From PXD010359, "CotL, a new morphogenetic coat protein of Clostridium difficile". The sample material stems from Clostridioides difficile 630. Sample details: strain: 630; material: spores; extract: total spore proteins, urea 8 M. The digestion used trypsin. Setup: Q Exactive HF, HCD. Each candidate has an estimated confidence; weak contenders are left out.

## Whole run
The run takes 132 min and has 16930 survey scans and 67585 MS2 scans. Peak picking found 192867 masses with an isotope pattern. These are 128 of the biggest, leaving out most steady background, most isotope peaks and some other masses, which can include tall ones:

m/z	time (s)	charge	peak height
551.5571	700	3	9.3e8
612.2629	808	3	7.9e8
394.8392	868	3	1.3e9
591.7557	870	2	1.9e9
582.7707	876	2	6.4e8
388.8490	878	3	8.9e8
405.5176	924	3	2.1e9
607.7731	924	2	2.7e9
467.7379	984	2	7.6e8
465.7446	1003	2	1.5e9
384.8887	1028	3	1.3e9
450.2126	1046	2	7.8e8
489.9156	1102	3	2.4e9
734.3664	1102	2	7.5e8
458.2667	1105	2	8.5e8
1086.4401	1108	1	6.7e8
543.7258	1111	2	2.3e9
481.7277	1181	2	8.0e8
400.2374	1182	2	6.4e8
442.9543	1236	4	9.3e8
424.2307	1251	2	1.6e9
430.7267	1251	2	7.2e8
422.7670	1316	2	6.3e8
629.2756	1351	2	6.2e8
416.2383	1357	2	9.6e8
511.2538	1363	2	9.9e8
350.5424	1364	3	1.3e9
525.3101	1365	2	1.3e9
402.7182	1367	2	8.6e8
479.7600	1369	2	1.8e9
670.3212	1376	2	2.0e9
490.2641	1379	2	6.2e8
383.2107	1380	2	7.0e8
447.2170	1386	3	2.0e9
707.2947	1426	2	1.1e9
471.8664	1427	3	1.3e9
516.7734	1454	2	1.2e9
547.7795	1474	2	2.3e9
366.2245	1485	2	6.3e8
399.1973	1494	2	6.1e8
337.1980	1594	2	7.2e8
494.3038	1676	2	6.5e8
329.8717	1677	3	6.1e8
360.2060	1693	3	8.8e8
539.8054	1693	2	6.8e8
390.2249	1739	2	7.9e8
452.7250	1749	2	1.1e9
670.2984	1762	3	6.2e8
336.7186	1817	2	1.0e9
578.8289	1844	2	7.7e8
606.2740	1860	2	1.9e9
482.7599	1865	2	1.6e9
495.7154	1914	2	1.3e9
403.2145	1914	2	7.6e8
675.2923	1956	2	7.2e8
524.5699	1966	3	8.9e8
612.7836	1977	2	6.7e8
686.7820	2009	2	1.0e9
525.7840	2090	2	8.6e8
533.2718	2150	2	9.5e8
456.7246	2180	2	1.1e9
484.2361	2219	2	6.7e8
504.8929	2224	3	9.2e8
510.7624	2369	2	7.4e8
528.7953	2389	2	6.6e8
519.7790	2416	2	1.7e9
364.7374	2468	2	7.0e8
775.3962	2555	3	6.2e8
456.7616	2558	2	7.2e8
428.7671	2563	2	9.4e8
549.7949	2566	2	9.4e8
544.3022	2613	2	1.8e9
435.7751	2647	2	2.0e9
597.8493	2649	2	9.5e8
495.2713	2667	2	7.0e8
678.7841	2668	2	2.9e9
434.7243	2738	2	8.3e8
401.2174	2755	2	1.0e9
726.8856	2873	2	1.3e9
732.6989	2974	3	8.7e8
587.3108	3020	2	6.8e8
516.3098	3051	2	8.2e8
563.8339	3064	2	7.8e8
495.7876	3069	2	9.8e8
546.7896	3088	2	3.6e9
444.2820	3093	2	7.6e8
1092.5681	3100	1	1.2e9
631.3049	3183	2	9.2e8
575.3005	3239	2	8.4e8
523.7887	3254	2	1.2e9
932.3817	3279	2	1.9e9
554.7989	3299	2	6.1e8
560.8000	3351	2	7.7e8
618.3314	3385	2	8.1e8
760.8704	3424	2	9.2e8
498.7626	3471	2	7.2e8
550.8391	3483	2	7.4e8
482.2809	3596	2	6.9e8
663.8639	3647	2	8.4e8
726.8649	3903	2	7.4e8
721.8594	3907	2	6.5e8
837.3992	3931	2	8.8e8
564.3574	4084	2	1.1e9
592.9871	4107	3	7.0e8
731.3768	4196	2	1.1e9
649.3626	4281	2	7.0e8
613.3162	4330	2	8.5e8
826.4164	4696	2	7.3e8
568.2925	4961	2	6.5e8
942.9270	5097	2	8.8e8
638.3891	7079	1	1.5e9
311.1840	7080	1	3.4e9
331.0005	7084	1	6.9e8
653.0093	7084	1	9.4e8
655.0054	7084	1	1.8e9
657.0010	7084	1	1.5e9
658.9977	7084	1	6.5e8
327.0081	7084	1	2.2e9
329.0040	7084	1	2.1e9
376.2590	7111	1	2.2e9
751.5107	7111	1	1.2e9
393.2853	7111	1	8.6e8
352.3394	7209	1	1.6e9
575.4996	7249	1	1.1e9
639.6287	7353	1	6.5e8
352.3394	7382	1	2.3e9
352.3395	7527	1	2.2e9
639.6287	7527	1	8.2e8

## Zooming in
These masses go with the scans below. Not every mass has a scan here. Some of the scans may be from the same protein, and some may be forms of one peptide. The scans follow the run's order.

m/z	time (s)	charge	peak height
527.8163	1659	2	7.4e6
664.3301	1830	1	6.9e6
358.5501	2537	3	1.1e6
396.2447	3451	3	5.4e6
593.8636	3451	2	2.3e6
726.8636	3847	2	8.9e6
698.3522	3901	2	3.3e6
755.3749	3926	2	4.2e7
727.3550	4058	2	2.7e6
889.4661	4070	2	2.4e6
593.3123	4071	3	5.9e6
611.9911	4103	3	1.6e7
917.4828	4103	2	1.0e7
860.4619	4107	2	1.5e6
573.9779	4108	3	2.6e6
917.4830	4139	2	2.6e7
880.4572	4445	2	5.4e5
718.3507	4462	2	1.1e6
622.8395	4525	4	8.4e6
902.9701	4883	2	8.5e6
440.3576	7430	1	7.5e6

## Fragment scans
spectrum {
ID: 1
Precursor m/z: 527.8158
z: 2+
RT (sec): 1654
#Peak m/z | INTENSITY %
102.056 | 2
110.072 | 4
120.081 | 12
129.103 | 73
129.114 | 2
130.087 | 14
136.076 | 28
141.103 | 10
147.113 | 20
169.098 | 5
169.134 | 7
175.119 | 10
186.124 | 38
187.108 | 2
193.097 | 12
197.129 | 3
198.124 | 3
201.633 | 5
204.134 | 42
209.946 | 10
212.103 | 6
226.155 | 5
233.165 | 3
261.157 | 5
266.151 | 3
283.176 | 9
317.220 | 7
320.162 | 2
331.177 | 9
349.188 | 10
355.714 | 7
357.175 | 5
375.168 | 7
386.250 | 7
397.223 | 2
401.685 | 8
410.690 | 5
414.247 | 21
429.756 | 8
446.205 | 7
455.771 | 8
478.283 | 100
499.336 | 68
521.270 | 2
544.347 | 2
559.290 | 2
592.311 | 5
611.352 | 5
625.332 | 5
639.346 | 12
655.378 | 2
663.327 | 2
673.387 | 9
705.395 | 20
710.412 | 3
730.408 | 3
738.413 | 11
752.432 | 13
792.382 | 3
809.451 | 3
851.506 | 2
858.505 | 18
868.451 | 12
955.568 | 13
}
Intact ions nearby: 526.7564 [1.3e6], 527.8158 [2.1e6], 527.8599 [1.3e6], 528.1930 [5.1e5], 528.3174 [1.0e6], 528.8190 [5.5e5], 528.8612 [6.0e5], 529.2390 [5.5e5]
Hits:
- VPK[Carbamidomethyl]ENLLGK - 0.75
Protein: Acyl-CoA dehydrogenase, short-chain specific (acdB, Q188I5), if the peptide is right
Fragment matches:
* 147.113 = y1
* 204.134 = y2
* 317.220 = y3
* 544.347 = y5
* 673.387 = y6
* 858.505 = y7
* 429.756 = y7++
* 955.568 = y8
* 478.283 = y8++
* 197.129 = b2
* 625.332 = b5
* 738.413 = b6
* 851.506 = b7
* 129.103 = y1-H2O
* 130.087 = y1-NH3
* 186.124 = y2-H2O
* 187.108 = y2-NH3
* 655.378 = y6-H2O
* 169.134 = a2
* 357.175 = ENL internal
* 639.346 = PK[Carbamidomethyl]ENL internal
* 752.432 = PK[Carbamidomethyl]ENLL internal
* 102.056 = immonium E

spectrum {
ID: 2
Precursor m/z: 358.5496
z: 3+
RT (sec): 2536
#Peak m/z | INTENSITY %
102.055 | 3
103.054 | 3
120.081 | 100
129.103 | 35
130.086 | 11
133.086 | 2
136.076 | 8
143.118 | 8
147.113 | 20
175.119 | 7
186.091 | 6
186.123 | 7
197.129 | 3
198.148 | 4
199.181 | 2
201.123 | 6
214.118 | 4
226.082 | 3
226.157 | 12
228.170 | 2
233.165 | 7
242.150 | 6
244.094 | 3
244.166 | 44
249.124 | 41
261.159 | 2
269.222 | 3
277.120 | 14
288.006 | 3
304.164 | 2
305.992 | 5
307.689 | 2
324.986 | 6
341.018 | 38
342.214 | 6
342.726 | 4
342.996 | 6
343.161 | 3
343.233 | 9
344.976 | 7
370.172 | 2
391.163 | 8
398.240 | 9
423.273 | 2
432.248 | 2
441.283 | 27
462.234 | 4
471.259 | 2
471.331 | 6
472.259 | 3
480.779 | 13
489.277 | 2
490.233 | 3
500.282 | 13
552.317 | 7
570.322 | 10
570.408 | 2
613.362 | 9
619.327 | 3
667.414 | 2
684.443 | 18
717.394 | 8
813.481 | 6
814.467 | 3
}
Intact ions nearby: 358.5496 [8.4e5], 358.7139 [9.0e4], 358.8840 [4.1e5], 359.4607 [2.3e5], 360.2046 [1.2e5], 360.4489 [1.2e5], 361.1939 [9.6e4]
Hits:
- IFENVKVPK - 0.99
Protein: Acyl-CoA dehydrogenase, short-chain specific (acdB, Q188I5)
Fragment matches:
* 147.113 = y1
* 244.166 = y2
* 343.233 = y3
* 471.331 = y4
* 570.408 = y5
* 684.443 = y6
* 342.726 = y6++
* 813.481 = y7
* 480.779 = y8++
* 261.159 = b2
* 129.103 = y1-H2O
* 130.086 = y1-NH3
* 226.157 = y2-H2O
* 667.414 = y6-NH3
* 398.240 = y7-H2O++
* 472.259 = y8-NH3++
* 233.165 = a2
* 186.123 = NV-CO internal
* 197.129 = VP internal
* 214.118 = NV internal
* 226.082 = EN-H2O internal
* 228.170 = VK internal
* 244.094 = EN internal
* 249.124 = FE-CO internal
* 277.120 = FE internal
* 342.214 = NVK internal
* 343.161 = ENV internal
* 391.163 = FEN internal
* 441.283 = NVKV internal
* 471.259 = ENVK internal
* 490.233 = FENV internal
* 102.055 = immonium E
* 120.081 = immonium F

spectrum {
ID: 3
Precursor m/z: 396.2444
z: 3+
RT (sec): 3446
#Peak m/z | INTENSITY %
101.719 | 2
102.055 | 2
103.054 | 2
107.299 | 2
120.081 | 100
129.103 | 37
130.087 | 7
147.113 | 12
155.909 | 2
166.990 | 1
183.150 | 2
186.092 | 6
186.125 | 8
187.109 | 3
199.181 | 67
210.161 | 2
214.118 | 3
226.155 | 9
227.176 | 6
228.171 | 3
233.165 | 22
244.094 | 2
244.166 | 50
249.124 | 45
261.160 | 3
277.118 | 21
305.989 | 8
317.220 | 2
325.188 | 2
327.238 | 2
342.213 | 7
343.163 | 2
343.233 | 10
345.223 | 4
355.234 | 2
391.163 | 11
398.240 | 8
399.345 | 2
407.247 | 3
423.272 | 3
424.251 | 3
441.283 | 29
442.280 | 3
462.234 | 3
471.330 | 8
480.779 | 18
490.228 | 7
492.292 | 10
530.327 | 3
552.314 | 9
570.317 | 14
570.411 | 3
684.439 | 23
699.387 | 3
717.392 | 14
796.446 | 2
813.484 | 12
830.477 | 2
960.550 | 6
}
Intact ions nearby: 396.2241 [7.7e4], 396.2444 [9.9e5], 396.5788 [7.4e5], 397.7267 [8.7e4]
Relative to scan 2, the neutral mass is about 113.08 Da heavier. The peaks in common include scan 2's y1, y2, y3, y4, y6, y7 and y8++.
Hits:
- LIFENVKVPK - 0.99
Protein: Acyl-CoA dehydrogenase, short-chain specific (acdB, Q188I5)
Fragment matches:
* 147.113 = y1
* 244.166 = y2
* 343.233 = y3
* 471.330 = y4
* 684.439 = y6
* 813.484 = y7
* 407.247 = y7++
* 960.550 = y8
* 480.779 = y8++
* 227.176 = b2
* 129.103 = y1-H2O
* 130.087 = y1-NH3
* 226.155 = y2-H2O
* 796.446 = y7-NH3
* 398.240 = y7-H2O++
* 199.181 = a2
* 186.125 = NV-CO internal
* 214.118 = NV internal
* 228.171 = VK internal
* 233.165 = IF-CO internal
* 244.094 = EN internal
* 249.124 = FE-CO internal
* 261.160 = IF internal
* 277.118 = FE internal
* 327.238 = VKV internal
* 342.213 = NVK internal
* 343.163 = ENV internal
* 391.163 = FEN internal
* 441.283 = NVKV internal
* 490.228 = FENV internal
* 102.055 = immonium E
* 120.081 = immonium F

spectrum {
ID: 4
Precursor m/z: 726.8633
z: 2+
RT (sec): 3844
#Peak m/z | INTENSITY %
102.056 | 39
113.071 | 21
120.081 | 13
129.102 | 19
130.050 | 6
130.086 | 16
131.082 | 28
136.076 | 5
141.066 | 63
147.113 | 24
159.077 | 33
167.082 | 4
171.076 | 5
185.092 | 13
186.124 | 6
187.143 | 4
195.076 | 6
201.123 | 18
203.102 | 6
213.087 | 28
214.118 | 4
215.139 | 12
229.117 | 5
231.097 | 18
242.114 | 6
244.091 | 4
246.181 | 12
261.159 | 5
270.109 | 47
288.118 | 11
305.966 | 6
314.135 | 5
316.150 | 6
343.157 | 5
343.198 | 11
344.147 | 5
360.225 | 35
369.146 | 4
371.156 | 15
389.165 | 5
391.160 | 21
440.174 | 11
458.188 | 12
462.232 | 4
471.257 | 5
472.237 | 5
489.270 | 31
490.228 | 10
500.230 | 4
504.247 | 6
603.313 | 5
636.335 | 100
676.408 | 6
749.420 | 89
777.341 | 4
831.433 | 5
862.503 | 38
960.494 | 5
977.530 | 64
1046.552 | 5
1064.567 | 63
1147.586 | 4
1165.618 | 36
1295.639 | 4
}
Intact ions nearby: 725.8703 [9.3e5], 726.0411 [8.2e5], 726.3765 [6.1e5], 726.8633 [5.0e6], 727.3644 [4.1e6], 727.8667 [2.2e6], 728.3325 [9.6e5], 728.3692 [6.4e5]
Hits:
- GTETSDLIFENVK - 0.99
Protein: Acyl-CoA dehydrogenase, short-chain specific (acdB, Q188I5)
Fragment matches:
* 147.113 = y1
* 246.181 = y2
* 360.225 = y3
* 489.270 = y4
* 636.335 = y5
* 749.420 = y6
* 862.503 = y7
* 977.530 = y8
* 1064.567 = y9
* 1165.618 = y10
* 159.077 = b2
* 288.118 = b3
* 389.165 = b4
* 129.102 = y1-H2O
* 130.086 = y1-NH3
* 343.198 = y3-NH3
* 471.257 = y4-H2O
* 472.237 = y4-NH3
* 960.494 = y8-NH3
* 1046.552 = y9-H2O
* 1147.586 = y10-H2O
* 141.066 = b2-H2O
* 270.109 = b3-H2O
* 371.156 = b4-H2O
* 458.188 = b5-H2O
* 131.082 = a2
* 186.124 = NV-CO internal
* 201.123 = DL-CO internal
* 203.102 = TE-CO internal
* 213.087 = TE-H2O internal
* 214.118 = NV internal
* 229.117 = DL internal
* 231.097 = TE internal
* 244.091 = EN internal
* 261.159 = IF internal
* 316.150 = SDL internal
* 391.160 = FEN internal
* 490.228 = FENV internal
* 504.247 = IFEN internal
* 102.056 = immonium E
* 120.081 = immonium F

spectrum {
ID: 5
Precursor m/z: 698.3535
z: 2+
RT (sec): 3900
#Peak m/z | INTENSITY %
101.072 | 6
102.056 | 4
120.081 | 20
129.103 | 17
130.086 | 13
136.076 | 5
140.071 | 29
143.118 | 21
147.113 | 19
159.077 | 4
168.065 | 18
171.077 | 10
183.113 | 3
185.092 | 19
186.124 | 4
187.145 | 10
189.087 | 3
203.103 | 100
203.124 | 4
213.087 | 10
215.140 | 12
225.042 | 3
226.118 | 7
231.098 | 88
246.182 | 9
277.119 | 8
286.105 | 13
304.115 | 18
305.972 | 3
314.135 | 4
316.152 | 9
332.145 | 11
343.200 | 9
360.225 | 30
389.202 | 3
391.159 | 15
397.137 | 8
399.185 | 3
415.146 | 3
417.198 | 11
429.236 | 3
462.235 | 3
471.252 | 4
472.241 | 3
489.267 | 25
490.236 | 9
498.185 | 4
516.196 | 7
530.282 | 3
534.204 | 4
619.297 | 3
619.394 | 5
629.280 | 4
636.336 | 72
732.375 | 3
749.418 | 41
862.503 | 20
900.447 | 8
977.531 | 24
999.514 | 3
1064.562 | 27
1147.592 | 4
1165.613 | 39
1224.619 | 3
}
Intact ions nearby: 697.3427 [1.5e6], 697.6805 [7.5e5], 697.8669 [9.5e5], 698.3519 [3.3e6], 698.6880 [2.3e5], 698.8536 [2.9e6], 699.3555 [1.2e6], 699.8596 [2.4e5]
Relative to scan 4, this peptide measures about 57.02 Da lighter. Recurring here: scan 4's y3, y4, y5, y6, y7, y8, y9 and y10. Shifted by that mass: that scan's b3 to 231.098 (b2 here), b4 to 332.145 (b3 here).
Hits:
- TETSDLIFENVK - 0.99
Protein: Acyl-CoA dehydrogenase, short-chain specific (acdB, Q188I5)
Fragment matches:
* 147.113 = y1
* 246.182 = y2
* 360.225 = y3
* 489.267 = y4
* 636.336 = y5
* 749.418 = y6
* 862.503 = y7
* 977.531 = y8
* 1064.562 = y9
* 1165.613 = y10
* 231.098 = b2
* 332.145 = b3
* 534.204 = b5
* 129.103 = y1-H2O
* 130.086 = y1-NH3
* 343.200 = y3-NH3
* 471.252 = y4-H2O
* 472.241 = y4-NH3
* 1147.592 = y10-H2O
* 213.087 = b2-H2O
* 314.135 = b3-H2O
* 516.196 = b5-H2O
* 629.280 = b6-H2O
* 203.103 = a2
* 171.077 = TS-H2O internal
* 189.087 = TS internal
* 277.119 = FE internal
* 286.105 = TSD-H2O internal
* 304.115 = TSD internal
* 316.152 = SDL internal
* 391.159 = FEN internal
* 417.198 = TSDL internal
* 429.236 = SDLI internal
* 102.056 = immonium E
* 120.081 = immonium F

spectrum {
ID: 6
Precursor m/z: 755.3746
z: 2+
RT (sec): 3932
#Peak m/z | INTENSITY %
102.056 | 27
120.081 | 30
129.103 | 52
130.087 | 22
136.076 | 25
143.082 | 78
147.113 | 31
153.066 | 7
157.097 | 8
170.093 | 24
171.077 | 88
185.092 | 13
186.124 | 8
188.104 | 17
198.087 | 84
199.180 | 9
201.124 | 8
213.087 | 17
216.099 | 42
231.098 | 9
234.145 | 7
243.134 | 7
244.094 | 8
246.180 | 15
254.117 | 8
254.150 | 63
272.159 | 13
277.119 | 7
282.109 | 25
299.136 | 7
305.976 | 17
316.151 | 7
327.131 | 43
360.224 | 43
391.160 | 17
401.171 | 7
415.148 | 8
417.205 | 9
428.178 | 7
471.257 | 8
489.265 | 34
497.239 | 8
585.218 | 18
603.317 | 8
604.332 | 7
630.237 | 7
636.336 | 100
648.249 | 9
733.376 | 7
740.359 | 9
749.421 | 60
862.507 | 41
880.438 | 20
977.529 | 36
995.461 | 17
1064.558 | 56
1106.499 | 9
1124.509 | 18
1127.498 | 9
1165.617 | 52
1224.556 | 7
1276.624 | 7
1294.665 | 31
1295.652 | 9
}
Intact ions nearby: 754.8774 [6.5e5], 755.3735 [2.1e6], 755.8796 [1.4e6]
Relative to scan 4, the neutral mass is about 57.02 Da heavier. Recurring here: that scan's y3, y4, y5, y6, y7, y8, y9 and y10. Moved by the same mass: that scan's b2 to 216.099.
Hits:
- [Carbamidomethyl]-GTETSDLIFENVK - 0.70
Protein: Acyl-CoA dehydrogenase, short-chain specific (acdB, Q188I5), if the peptide is right
Fragment matches:
* 147.113 = y1
* 246.180 = y2
* 360.224 = y3
* 489.265 = y4
* 636.336 = y5
* 749.421 = y6
* 862.507 = y7
* 977.529 = y8
* 1064.558 = y9
* 1165.617 = y10
* 1294.665 = y11
* 216.099 = b2
* 648.249 = b6
* 129.103 = y1-H2O
* 130.087 = y1-NH3
* 471.257 = y4-H2O
* 1276.624 = y11-H2O
* 198.087 = b2-H2O
* 327.131 = b3-H2O
* 428.178 = b4-H2O
* 630.237 = b6-H2O
* 188.104 = a2
* 213.087 = TE-H2O internal
* 231.098 = TE internal
* 244.094 = EN internal
* 277.119 = FE internal
* 316.151 = SDL internal
* 391.160 = FEN internal
* 102.056 = immonium E
* 120.081 = immonium F

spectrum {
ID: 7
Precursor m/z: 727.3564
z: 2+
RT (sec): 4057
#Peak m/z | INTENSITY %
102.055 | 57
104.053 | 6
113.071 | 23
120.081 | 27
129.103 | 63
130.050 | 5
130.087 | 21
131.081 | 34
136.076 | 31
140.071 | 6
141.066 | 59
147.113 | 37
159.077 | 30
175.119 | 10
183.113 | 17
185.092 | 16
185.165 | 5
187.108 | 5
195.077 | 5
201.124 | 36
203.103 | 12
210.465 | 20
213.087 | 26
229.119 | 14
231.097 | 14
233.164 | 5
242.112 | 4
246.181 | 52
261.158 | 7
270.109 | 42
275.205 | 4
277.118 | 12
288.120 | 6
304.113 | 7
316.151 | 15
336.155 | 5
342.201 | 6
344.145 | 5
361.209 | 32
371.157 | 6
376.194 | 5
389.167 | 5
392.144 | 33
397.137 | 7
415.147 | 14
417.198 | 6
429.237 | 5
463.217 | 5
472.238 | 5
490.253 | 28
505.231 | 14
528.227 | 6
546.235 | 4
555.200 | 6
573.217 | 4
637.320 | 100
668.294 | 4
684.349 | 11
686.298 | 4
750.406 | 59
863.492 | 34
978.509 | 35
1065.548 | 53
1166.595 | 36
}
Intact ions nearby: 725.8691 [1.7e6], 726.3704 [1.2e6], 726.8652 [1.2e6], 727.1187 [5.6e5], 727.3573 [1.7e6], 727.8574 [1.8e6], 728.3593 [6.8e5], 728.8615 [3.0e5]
Relative to scan 4, this peptide measures about 0.99 Da heavier. The peaks in common include that scan's b2, b3, b4, y1 and y2. Shifted by that mass: that scan's y3 to 361.209, y4 to 490.253, y5 to 637.320, y6 to 750.406, y7 to 863.492.
Hits:
- GTETSDLIFEN[Deamidated]VK - 0.99
Protein: Acyl-CoA dehydrogenase, short-chain specific (acdB, Q188I5)
Fragment matches:
* 147.113 = y1
* 246.181 = y2
* 361.209 = y3
* 490.253 = y4
* 637.320 = y5
* 750.406 = y6
* 863.492 = y7
* 978.509 = y8
* 1065.548 = y9
* 1166.595 = y10
* 159.077 = b2
* 288.120 = b3
* 389.167 = b4
* 129.103 = y1-H2O
* 130.087 = y1-NH3
* 472.238 = y4-H2O
* 141.066 = b2-H2O
* 270.109 = b3-H2O
* 371.157 = b4-H2O
* 573.217 = b6-H2O
* 686.298 = b7-H2O
* 131.081 = a2
* 201.124 = DL-CO internal
* 203.103 = TE-CO internal
* 213.087 = TE-H2O internal
* 229.119 = DL internal
* 231.097 = TE internal
* 233.164 = IF-CO internal
* 261.158 = IF internal
* 277.118 = FE internal
* 304.113 = TSD internal
* 316.151 = SDL internal
* 342.201 = DLI internal
* 344.145 = EN[Deamidated]V internal
* 392.144 = FEN[Deamidated] internal
* 417.198 = TSDL internal
* 429.237 = SDLI internal
* 505.231 = IFEN[Deamidated] internal
* 102.055 = immonium E
* 120.081 = immonium F

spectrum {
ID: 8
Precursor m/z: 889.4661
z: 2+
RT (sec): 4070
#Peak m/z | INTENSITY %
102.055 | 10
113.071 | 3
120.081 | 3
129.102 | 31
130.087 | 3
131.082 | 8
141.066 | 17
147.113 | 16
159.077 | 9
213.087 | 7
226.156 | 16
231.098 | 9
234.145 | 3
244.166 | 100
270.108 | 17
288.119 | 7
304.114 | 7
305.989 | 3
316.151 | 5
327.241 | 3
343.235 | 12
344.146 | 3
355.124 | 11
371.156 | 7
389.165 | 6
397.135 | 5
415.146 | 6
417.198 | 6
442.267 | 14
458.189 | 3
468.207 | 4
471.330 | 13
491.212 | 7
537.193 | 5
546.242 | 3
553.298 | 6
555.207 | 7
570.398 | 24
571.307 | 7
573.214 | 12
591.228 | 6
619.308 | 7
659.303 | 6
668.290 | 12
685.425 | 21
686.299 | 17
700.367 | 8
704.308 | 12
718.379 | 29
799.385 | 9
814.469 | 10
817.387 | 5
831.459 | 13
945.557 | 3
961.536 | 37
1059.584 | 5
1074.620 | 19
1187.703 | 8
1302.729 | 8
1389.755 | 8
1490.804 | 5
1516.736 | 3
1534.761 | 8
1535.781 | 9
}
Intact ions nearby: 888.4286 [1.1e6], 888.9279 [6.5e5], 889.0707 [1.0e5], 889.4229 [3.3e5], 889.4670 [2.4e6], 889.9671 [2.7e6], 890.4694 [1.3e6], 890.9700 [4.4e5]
Relative to scan 7, this peptide measures about 324.22 Da heavier. Recurring here: scan 7's b2, b3, b4 and y1. Shifted by that mass: scan 7's y2 to 570.398 (y5 here), y3 to 685.425 (y6 here), y4 to 814.469 (y7 here), y5 to 961.536 (y8 here), y6 to 1074.620 (y9 here).
Hits:
- GTETSDLIFEN[Deamidated]VKVPK - 0.99
Protein: Acyl-CoA dehydrogenase, short-chain specific (acdB, Q188I5)
Fragment matches:
* 147.113 = y1
* 244.166 = y2
* 343.235 = y3
* 471.330 = y4
* 570.398 = y5
* 685.425 = y6
* 814.469 = y7
* 961.536 = y8
* 1074.620 = y9
* 1187.703 = y10
* 1302.729 = y11
* 1389.755 = y12
* 1490.804 = y13
* 159.077 = b2
* 288.119 = b3
* 389.165 = b4
* 591.228 = b6
* 704.308 = b7
* 817.387 = b8
* 1534.761 = b14
* 129.102 = y1-H2O
* 130.087 = y1-NH3
* 226.156 = y2-H2O
* 141.066 = b2-H2O
* 270.108 = b3-H2O
* 371.156 = b4-H2O
* 458.189 = b5-H2O
* 573.214 = b6-H2O
* 686.299 = b7-H2O
* 799.385 = b8-H2O
* 1516.736 = b14-H2O
* 131.082 = a2
* 213.087 = TE-H2O internal
* 231.098 = TE internal
* 304.114 = TSD internal
* 316.151 = SDL internal
* 327.241 = VKV internal
* 344.146 = EN[Deamidated]V internal
* 417.198 = TSDL internal
* 442.267 = N[Deamidated]VKV internal
* 491.212 = FEN[Deamidated]V internal
* 102.055 = immonium E
* 120.081 = immonium F

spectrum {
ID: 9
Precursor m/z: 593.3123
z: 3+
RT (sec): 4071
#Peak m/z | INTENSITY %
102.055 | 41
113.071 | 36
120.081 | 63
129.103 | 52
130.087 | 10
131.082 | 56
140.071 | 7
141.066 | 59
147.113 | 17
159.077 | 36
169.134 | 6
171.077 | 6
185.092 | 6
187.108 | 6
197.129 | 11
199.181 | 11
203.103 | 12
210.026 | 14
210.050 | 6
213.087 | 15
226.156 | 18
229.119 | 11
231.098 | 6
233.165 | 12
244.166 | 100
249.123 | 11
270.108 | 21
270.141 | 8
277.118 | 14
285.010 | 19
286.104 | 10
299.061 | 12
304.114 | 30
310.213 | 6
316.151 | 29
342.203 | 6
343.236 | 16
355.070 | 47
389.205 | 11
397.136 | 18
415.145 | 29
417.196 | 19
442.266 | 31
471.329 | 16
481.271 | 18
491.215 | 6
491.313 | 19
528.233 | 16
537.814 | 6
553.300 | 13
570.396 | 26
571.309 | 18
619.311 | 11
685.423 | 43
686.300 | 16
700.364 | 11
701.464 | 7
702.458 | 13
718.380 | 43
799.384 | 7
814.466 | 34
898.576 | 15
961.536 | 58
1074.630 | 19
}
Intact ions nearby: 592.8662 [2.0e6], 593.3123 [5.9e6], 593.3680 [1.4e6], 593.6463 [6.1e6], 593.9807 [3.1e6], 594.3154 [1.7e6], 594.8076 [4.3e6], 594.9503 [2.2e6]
Same neutral mass as scan 8, in a different charge state and at about the same time. Shared peaks include that scan's y2, y3, y4, y5, y6, y7, y8 and y9.
Hits:
- GTETSDLIFEN[Deamidated]VKVPK - 0.99
Protein: Acyl-CoA dehydrogenase, short-chain specific (acdB, Q188I5)
Fragment matches:
* 147.113 = y1
* 244.166 = y2
* 343.236 = y3
* 471.329 = y4
* 570.396 = y5
* 685.423 = y6
* 814.466 = y7
* 961.536 = y8
* 481.271 = y8++
* 1074.630 = y9
* 537.814 = y9++
* 159.077 = b2
* 129.103 = y1-H2O
* 130.087 = y1-NH3
* 226.156 = y2-H2O
* 141.066 = b2-H2O
* 270.108 = b3-H2O
* 686.300 = b7-H2O
* 799.384 = b8-H2O
* 131.082 = a2
* 169.134 = VP-CO internal
* 197.129 = VP internal
* 203.103 = TE-CO internal
* 213.087 = TE-H2O internal
* 229.119 = DL internal
* 231.098 = TE internal
* 249.123 = FE-CO internal
* 277.118 = FE internal
* 286.104 = TSD-H2O internal
* 304.114 = TSD internal
* 316.151 = SDL internal
* 342.203 = DLI internal
* 417.196 = TSDL internal
* 442.266 = N[Deamidated]VKV internal
* 491.215 = FEN[Deamidated]V internal
* 102.055 = immonium E
* 120.081 = immonium F

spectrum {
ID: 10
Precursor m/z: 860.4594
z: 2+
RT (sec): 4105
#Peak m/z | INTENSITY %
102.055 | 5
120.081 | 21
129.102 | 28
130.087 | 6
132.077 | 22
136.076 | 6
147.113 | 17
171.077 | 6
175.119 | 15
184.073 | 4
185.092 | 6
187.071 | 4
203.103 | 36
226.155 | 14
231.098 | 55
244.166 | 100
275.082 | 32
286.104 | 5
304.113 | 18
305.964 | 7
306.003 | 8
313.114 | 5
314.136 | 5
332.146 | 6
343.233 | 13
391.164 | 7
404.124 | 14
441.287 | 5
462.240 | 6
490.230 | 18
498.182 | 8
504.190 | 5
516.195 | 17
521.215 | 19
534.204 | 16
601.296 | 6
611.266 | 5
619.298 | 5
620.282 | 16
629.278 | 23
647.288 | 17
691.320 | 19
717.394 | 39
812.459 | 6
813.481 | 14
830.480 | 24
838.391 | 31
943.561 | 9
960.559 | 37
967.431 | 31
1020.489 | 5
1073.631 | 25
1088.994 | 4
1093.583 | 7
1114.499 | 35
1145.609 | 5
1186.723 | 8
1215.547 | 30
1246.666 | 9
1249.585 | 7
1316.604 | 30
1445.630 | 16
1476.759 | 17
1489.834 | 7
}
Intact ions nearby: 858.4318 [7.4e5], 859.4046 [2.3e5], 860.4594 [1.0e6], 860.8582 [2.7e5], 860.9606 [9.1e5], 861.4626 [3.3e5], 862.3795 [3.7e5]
Relative to scan 5, this peptide measures about 324.21 Da heavier. The peaks in common include that scan's b2, b3, b5 and y1. Moved by the same mass: scan 5's y4 to 813.481 (y7 here), y5 to 960.559 (y8 here), y6 to 1073.631 (y9 here), y7 to 1186.723 (y10 here), y10 to 1489.834 (y13 here).
Hits:
- TETSDLIFENVKVPK - 0.99
Protein: Acyl-CoA dehydrogenase, short-chain specific (acdB, Q188I5)
Fragment matches:
* 147.113 = y1
* 244.166 = y2
* 343.233 = y3
* 813.481 = y7
* 960.559 = y8
* 1073.631 = y9
* 1186.723 = y10
* 1489.834 = y13
* 231.098 = b2
* 332.146 = b3
* 534.204 = b5
* 647.288 = b6
* 1249.585 = b11
* 1476.759 = b13
* 129.102 = y1-H2O
* 130.087 = y1-NH3
* 226.155 = y2-H2O
* 314.136 = b3-H2O
* 516.195 = b5-H2O
* 629.278 = b6-H2O
* 203.103 = a2
* 619.298 = a6
* 286.104 = TSD-H2O internal
* 304.113 = TSD internal
* 391.164 = FEN internal
* 490.230 = FENV internal
* 102.055 = immonium E
* 120.081 = immonium F

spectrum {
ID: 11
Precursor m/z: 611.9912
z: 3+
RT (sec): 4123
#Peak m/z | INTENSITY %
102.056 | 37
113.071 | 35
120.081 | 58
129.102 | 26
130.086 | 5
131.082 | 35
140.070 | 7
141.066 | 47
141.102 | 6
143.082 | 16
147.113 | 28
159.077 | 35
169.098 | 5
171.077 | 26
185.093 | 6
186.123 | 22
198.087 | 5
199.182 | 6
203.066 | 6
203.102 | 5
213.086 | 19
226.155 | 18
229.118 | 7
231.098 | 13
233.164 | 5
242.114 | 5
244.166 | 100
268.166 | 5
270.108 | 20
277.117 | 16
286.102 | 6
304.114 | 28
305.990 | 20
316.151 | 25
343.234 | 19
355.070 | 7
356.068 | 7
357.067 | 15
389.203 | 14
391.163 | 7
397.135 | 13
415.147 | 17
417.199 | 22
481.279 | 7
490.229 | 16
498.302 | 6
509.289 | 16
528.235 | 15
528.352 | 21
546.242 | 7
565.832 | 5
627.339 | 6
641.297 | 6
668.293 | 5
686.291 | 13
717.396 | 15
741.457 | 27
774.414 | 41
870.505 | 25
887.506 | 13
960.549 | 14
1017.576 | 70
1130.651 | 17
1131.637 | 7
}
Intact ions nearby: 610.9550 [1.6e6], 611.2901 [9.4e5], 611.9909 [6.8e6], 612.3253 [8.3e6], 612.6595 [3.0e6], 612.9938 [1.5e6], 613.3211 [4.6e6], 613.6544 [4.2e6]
Against scan 8, this peptide measures about 56.03 Da heavier. The peaks in common include scan 8's b2, y1, y2 and y3. Moved by the same mass: scan 8's y6 to 741.457, y7 to 870.505, y8 to 1017.576, y9 to 1130.651.
Hits:
- GTETSDLIFENVK[Carbamidomethyl]VPK - 0.90
Protein: Acyl-CoA dehydrogenase, short-chain specific (acdB, Q188I5)
Fragment matches:
* 147.113 = y1
* 244.166 = y2
* 343.234 = y3
* 528.352 = y4
* 741.457 = y6
* 870.505 = y7
* 1017.576 = y8
* 509.289 = y8++
* 1130.651 = y9
* 565.832 = y9++
* 159.077 = b2
* 129.102 = y1-H2O
* 130.086 = y1-NH3
* 226.155 = y2-H2O
* 141.066 = b2-H2O
* 270.108 = b3-H2O
* 686.291 = b7-H2O
* 131.082 = a2
* 203.066 = SD internal
* 203.102 = TE-CO internal
* 213.086 = TE-H2O internal
* 229.118 = DL internal
* 231.098 = TE internal
* 277.117 = FE internal
* 286.102 = TSD-H2O internal
* 304.114 = TSD internal
* 316.151 = SDL internal
* 391.163 = FEN internal
* 417.199 = TSDL internal
* 490.229 = FENV internal
* 498.302 = NVK[Carbamidomethyl]V internal
* 102.056 = immonium E
* 120.081 = immonium F

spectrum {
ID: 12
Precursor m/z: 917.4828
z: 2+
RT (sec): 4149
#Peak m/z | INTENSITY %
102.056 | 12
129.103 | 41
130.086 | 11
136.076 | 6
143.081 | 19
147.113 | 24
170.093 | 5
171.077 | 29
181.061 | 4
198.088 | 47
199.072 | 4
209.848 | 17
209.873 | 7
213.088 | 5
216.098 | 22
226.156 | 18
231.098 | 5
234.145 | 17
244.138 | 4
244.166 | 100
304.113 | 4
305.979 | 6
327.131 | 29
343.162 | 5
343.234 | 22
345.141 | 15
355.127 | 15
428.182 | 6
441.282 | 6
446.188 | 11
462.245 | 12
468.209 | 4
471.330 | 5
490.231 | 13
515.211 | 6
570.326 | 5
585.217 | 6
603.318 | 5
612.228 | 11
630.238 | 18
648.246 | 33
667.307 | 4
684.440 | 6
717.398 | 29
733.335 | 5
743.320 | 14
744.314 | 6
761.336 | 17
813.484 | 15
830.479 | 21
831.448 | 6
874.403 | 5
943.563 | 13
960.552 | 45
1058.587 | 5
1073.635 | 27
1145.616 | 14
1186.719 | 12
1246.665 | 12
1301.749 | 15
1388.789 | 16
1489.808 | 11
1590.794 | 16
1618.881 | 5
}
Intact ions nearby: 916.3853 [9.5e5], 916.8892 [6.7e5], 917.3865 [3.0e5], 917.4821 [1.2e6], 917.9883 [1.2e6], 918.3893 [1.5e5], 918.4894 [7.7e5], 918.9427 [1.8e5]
Same neutral mass as scan 11, in a different charge state and at about the same time. A modification may sit on another residue here, which would move the fragments between the two sites. The peaks in common include that scan's y1, y2 and y3.
Hits:
- [Carbamidomethyl]-GTETSDLIFENVKVPK - 0.65
Protein: Acyl-CoA dehydrogenase, short-chain specific (acdB, Q188I5), if the peptide is right
Fragment matches:
* 147.113 = y1
* 244.166 = y2
* 343.234 = y3
* 471.330 = y4
* 684.440 = y6
* 813.484 = y7
* 960.552 = y8
* 1073.635 = y9
* 1186.719 = y10
* 1301.749 = y11
* 1388.789 = y12
* 1618.881 = y14
* 216.098 = b2
* 345.141 = b3
* 446.188 = b4
* 648.246 = b6
* 761.336 = b7
* 1590.794 = b14
* 129.103 = y1-H2O
* 130.086 = y1-NH3
* 226.156 = y2-H2O
* 198.088 = b2-H2O
* 327.131 = b3-H2O
* 428.182 = b4-H2O
* 515.211 = b5-H2O
* 630.238 = b6-H2O
* 743.320 = b7-H2O
* 733.335 = a7
* 213.088 = TE-H2O internal
* 231.098 = TE internal
* 304.113 = TSD internal
* 343.162 = ENV internal
* 441.282 = NVKV internal
* 490.231 = FENV internal
* 102.056 = immonium E

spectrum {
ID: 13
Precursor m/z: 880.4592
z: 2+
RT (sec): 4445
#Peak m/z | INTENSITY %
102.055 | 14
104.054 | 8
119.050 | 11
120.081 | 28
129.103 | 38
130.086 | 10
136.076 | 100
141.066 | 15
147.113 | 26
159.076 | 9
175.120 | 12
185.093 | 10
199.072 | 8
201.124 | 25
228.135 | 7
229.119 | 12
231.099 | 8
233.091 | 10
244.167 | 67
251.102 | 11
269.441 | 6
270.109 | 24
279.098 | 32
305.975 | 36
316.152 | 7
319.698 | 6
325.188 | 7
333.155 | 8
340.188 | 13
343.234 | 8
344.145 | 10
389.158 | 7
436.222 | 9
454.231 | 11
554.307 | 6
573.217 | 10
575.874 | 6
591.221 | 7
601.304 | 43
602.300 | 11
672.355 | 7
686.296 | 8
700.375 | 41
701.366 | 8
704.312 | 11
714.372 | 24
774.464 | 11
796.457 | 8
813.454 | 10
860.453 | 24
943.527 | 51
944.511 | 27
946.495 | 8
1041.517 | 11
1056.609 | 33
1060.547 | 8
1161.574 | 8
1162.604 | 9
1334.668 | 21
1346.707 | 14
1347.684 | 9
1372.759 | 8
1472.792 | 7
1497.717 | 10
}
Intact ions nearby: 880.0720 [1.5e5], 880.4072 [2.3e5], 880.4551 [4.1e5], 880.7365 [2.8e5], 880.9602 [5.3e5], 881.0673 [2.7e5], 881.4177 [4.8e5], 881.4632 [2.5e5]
Compared with scan 11, this peptide measures about 74.05 Da lighter. The peaks in common include scan 11's b2, y1, y2 and y3. Shifted by that mass: that scan's y7 to 796.457, y8 to 943.527, y9 to 1056.609.
Hits:
- GTETSDLIFEN[Ammonia-loss]VKVPK - 0.70
Protein: Acyl-CoA dehydrogenase, short-chain specific (acdB, Q188I5), if the peptide is right
Fragment matches:
* 147.113 = y1
* 244.167 = y2
* 343.234 = y3
* 796.457 = y7
* 943.527 = y8
* 1056.609 = y9
* 1472.792 = y13
* 159.076 = b2
* 591.221 = b6
* 704.312 = b7
* 129.103 = y1-H2O
* 130.086 = y1-NH3
* 141.066 = b2-H2O
* 270.109 = b3-H2O
* 573.217 = b6-H2O
* 686.296 = b7-H2O
* 316.152 = SDL internal
* 325.188 = N[Ammonia-loss]VK internal
* 454.231 = EN[Ammonia-loss]VK internal
* 102.055 = immonium E
* 120.081 = immonium F

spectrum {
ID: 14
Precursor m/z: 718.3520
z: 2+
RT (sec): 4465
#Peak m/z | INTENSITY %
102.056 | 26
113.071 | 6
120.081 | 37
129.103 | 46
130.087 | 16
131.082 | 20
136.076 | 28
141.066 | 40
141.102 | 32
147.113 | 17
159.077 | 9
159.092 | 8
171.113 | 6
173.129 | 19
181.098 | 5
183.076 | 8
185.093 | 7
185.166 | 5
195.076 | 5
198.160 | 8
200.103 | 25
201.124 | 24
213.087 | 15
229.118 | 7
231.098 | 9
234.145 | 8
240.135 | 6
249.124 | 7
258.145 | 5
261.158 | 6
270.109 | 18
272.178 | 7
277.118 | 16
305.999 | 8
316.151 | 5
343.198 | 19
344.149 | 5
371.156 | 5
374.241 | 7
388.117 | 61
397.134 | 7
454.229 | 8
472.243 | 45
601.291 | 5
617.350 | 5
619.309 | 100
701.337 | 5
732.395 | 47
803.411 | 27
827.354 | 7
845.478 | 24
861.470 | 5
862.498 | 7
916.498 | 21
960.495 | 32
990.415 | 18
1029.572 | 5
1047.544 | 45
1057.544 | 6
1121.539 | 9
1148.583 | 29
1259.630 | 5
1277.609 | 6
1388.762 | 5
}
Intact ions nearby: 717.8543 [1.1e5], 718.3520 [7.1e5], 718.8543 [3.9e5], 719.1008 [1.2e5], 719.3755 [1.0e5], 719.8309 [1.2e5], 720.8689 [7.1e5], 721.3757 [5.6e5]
Compared with scan 4, the neutral mass is about 17.02 Da lighter. Recurring here: scan 4's b2 and y1. Moved by the same mass: that scan's y3 to 343.198, y4 to 472.243, y5 to 619.309, y6 to 732.395, y7 to 845.478.
Hits:
- GTETSDLIFEN[Ammonia-loss]VK - 0.75
Protein: Acyl-CoA dehydrogenase, short-chain specific (acdB, Q188I5), if the peptide is right
Fragment matches:
* 147.113 = y1
* 343.198 = y3
* 472.243 = y4
* 619.309 = y5
* 732.395 = y6
* 845.478 = y7
* 960.495 = y8
* 1047.544 = y9
* 1148.583 = y10
* 159.077 = b2
* 129.103 = y1-H2O
* 130.087 = y1-NH3
* 454.229 = y4-H2O
* 601.291 = y5-H2O
* 1259.630 = y11-H2O
* 141.066 = b2-H2O
* 270.109 = b3-H2O
* 371.156 = b4-H2O
* 131.082 = a2
* 201.124 = DL-CO internal
* 213.087 = TE-H2O internal
* 229.118 = DL internal
* 231.098 = TE internal
* 249.124 = FE-CO internal
* 261.158 = IF internal
* 277.118 = FE internal
* 316.151 = SDL internal
* 102.056 = immonium E
* 120.081 = immonium F

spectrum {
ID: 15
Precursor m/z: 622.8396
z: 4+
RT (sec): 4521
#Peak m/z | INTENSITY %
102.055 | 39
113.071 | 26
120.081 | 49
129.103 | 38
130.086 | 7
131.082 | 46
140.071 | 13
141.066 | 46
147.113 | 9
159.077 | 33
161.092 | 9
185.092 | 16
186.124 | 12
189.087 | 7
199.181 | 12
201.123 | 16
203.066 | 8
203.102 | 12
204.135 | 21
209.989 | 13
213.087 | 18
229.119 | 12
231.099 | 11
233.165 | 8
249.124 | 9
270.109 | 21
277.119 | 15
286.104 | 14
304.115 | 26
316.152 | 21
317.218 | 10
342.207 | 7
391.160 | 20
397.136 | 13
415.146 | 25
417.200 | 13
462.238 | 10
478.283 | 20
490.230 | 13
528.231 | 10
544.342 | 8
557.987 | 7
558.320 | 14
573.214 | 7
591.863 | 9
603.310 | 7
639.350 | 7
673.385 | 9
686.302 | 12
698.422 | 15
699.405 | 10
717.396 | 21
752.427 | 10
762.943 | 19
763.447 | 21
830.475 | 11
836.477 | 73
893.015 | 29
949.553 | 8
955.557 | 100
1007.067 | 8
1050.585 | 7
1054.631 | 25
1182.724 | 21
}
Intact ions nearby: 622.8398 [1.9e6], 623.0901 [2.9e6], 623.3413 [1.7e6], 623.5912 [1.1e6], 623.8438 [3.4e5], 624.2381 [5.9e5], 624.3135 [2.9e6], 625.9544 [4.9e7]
Compared with scan 11, this peptide measures about 654.38 Da heavier. Shared peaks include scan 11's b2 and y1. Moved by the same mass, divided by the ion's charge: that scan's y4 to 1182.724 (y10 here), y8++ to 836.477 (y14++ here), y9++ to 893.015 (y15++ here).
Hits:
- GTETSDLIFENVKVPK[Carbamidomethyl]ENLLGK - 0.70
Protein: Acyl-CoA dehydrogenase, short-chain specific (acdB, Q188I5), if the peptide is right
Fragment matches:
* 147.113 = y1
* 204.135 = y2
* 317.218 = y3
* 544.342 = y5
* 673.385 = y6
* 955.557 = y8
* 478.283 = y8++
* 1054.631 = y9
* 1182.724 = y10
* 591.863 = y10++
* 698.422 = y12++
* 762.943 = y13++
* 836.477 = y14++
* 557.987 = y14+++
* 893.015 = y15++
* 949.553 = y16++
* 1007.067 = y17++
* 1050.585 = y18++
* 159.077 = b2
* 129.103 = y1-H2O
* 130.086 = y1-NH3
* 186.124 = y2-H2O
* 141.066 = b2-H2O
* 270.109 = b3-H2O
* 573.214 = b6-H2O
* 686.302 = b7-H2O
* 131.082 = a2
* 161.092 = TS-CO internal
* 189.087 = TS internal
* 201.123 = DL-CO internal
* 203.066 = SD internal
* 203.102 = TE-CO internal
* 213.087 = TE-H2O internal
* 229.119 = DL internal
* 231.099 = TE internal
* 249.124 = FE-CO internal
* 277.119 = FE internal
* 286.104 = TSD-H2O internal
* 304.115 = TSD internal
* 316.152 = SDL internal
* 391.160 = FEN internal
* 417.200 = TSDL internal
* 490.230 = FENV internal
* 639.350 = PK[Carbamidomethyl]ENL internal
* 752.427 = PK[Carbamidomethyl]ENLL internal
* 102.055 = immonium E
* 120.081 = immonium F
* 763.447 = y13++ iso1

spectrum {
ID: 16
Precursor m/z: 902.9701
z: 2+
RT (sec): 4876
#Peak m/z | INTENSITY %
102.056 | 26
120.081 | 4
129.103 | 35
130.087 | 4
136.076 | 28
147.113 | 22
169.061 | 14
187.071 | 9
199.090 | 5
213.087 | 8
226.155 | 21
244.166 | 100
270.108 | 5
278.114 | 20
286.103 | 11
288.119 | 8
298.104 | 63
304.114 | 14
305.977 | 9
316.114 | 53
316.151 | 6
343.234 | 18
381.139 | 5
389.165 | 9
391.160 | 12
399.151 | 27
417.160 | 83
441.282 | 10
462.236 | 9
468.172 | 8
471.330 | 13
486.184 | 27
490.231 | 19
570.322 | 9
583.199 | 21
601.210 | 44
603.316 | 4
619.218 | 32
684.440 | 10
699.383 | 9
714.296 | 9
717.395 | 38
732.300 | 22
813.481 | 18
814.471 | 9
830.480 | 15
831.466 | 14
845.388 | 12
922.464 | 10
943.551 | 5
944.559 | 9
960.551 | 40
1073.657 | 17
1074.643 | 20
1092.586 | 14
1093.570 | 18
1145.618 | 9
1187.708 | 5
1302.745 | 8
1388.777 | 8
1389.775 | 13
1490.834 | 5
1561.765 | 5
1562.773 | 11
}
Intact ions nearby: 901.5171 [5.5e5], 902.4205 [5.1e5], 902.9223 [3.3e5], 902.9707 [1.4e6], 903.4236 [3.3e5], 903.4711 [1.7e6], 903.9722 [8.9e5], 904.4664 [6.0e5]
Compared with scan 11, this peptide measures about 29.03 Da lighter. Shared peaks include scan 11's y1, y2 and y3.
Hits:
- [Formyl]-GTETSDLIFENVKVPK - 0.90
Protein: Acyl-CoA dehydrogenase, short-chain specific (acdB, Q188I5)
Fragment matches:
* 147.113 = y1
* 244.166 = y2
* 343.234 = y3
* 471.330 = y4
* 684.440 = y6
* 813.481 = y7
* 960.551 = y8
* 1388.777 = y12
* 187.071 = b2
* 316.114 = b3
* 417.160 = b4
* 619.218 = b6
* 732.300 = b7
* 845.388 = b8
* 1561.765 = b14
* 129.103 = y1-H2O
* 130.087 = y1-NH3
* 226.155 = y2-H2O
* 169.061 = b2-H2O
* 298.104 = b3-H2O
* 399.151 = b4-H2O
* 486.184 = b5-H2O
* 601.210 = b6-H2O
* 714.296 = b7-H2O
* 288.119 = a3
* 389.165 = a4
* 286.103 = TSD-H2O internal
* 304.114 = TSD internal
* 316.151 = SDL internal
* 391.160 = FEN internal
* 441.282 = NVKV internal
* 490.231 = FENV internal
* 102.056 = immonium E
* 120.081 = immonium F
* 1389.775 = y12 iso1

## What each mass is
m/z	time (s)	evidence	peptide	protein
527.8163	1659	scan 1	VPK[Carbamidomethyl]ENLLGK (uncertain)	acdB, if the peptide is right
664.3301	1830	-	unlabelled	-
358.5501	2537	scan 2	IFENVKVPK	acdB
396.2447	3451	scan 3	LIFENVKVPK	acdB
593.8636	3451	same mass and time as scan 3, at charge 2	LIFENVKVPK	acdB
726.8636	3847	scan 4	GTETSDLIFENVK	acdB
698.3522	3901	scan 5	TETSDLIFENVK	acdB
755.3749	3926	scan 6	[Carbamidomethyl]-GTETSDLIFENVK (uncertain)	acdB, if the peptide is right
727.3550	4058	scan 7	GTETSDLIFEN[Deamidated]VK	acdB
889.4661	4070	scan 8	GTETSDLIFEN[Deamidated]VKVPK	acdB
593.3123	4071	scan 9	GTETSDLIFEN[Deamidated]VKVPK	acdB
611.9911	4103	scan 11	GTETSDLIFENVK[Carbamidomethyl]VPK	acdB
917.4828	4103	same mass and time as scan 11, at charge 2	GTETSDLIFENVK[Carbamidomethyl]VPK	acdB
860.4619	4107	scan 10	TETSDLIFENVKVPK	acdB
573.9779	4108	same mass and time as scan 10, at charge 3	TETSDLIFENVKVPK	acdB
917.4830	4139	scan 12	[Carbamidomethyl]-GTETSDLIFENVKVPK (uncertain)	acdB, if the peptide is right
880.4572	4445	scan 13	GTETSDLIFEN[Ammonia-loss]VKVPK (uncertain)	acdB, if the peptide is right
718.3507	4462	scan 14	GTETSDLIFEN[Ammonia-loss]VK (uncertain)	acdB, if the peptide is right
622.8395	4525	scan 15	GTETSDLIFENVKVPK[Carbamidomethyl]ENLLGK (uncertain)	acdB, if the peptide is right
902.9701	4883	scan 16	[Formyl]-GTETSDLIFENVKVPK	acdB
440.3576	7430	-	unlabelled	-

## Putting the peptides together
- Scans 2, 3, 4, 5, 7, 8, 9, 10, 11 and 16: 6 peptides of Acyl-CoA dehydrogenase, short-chain specific (acdB, Q188I5). These scans cover residues 204-219 of its 377 residues. Scans 1, 6, 12, 13, 14 and 15 may belong here too.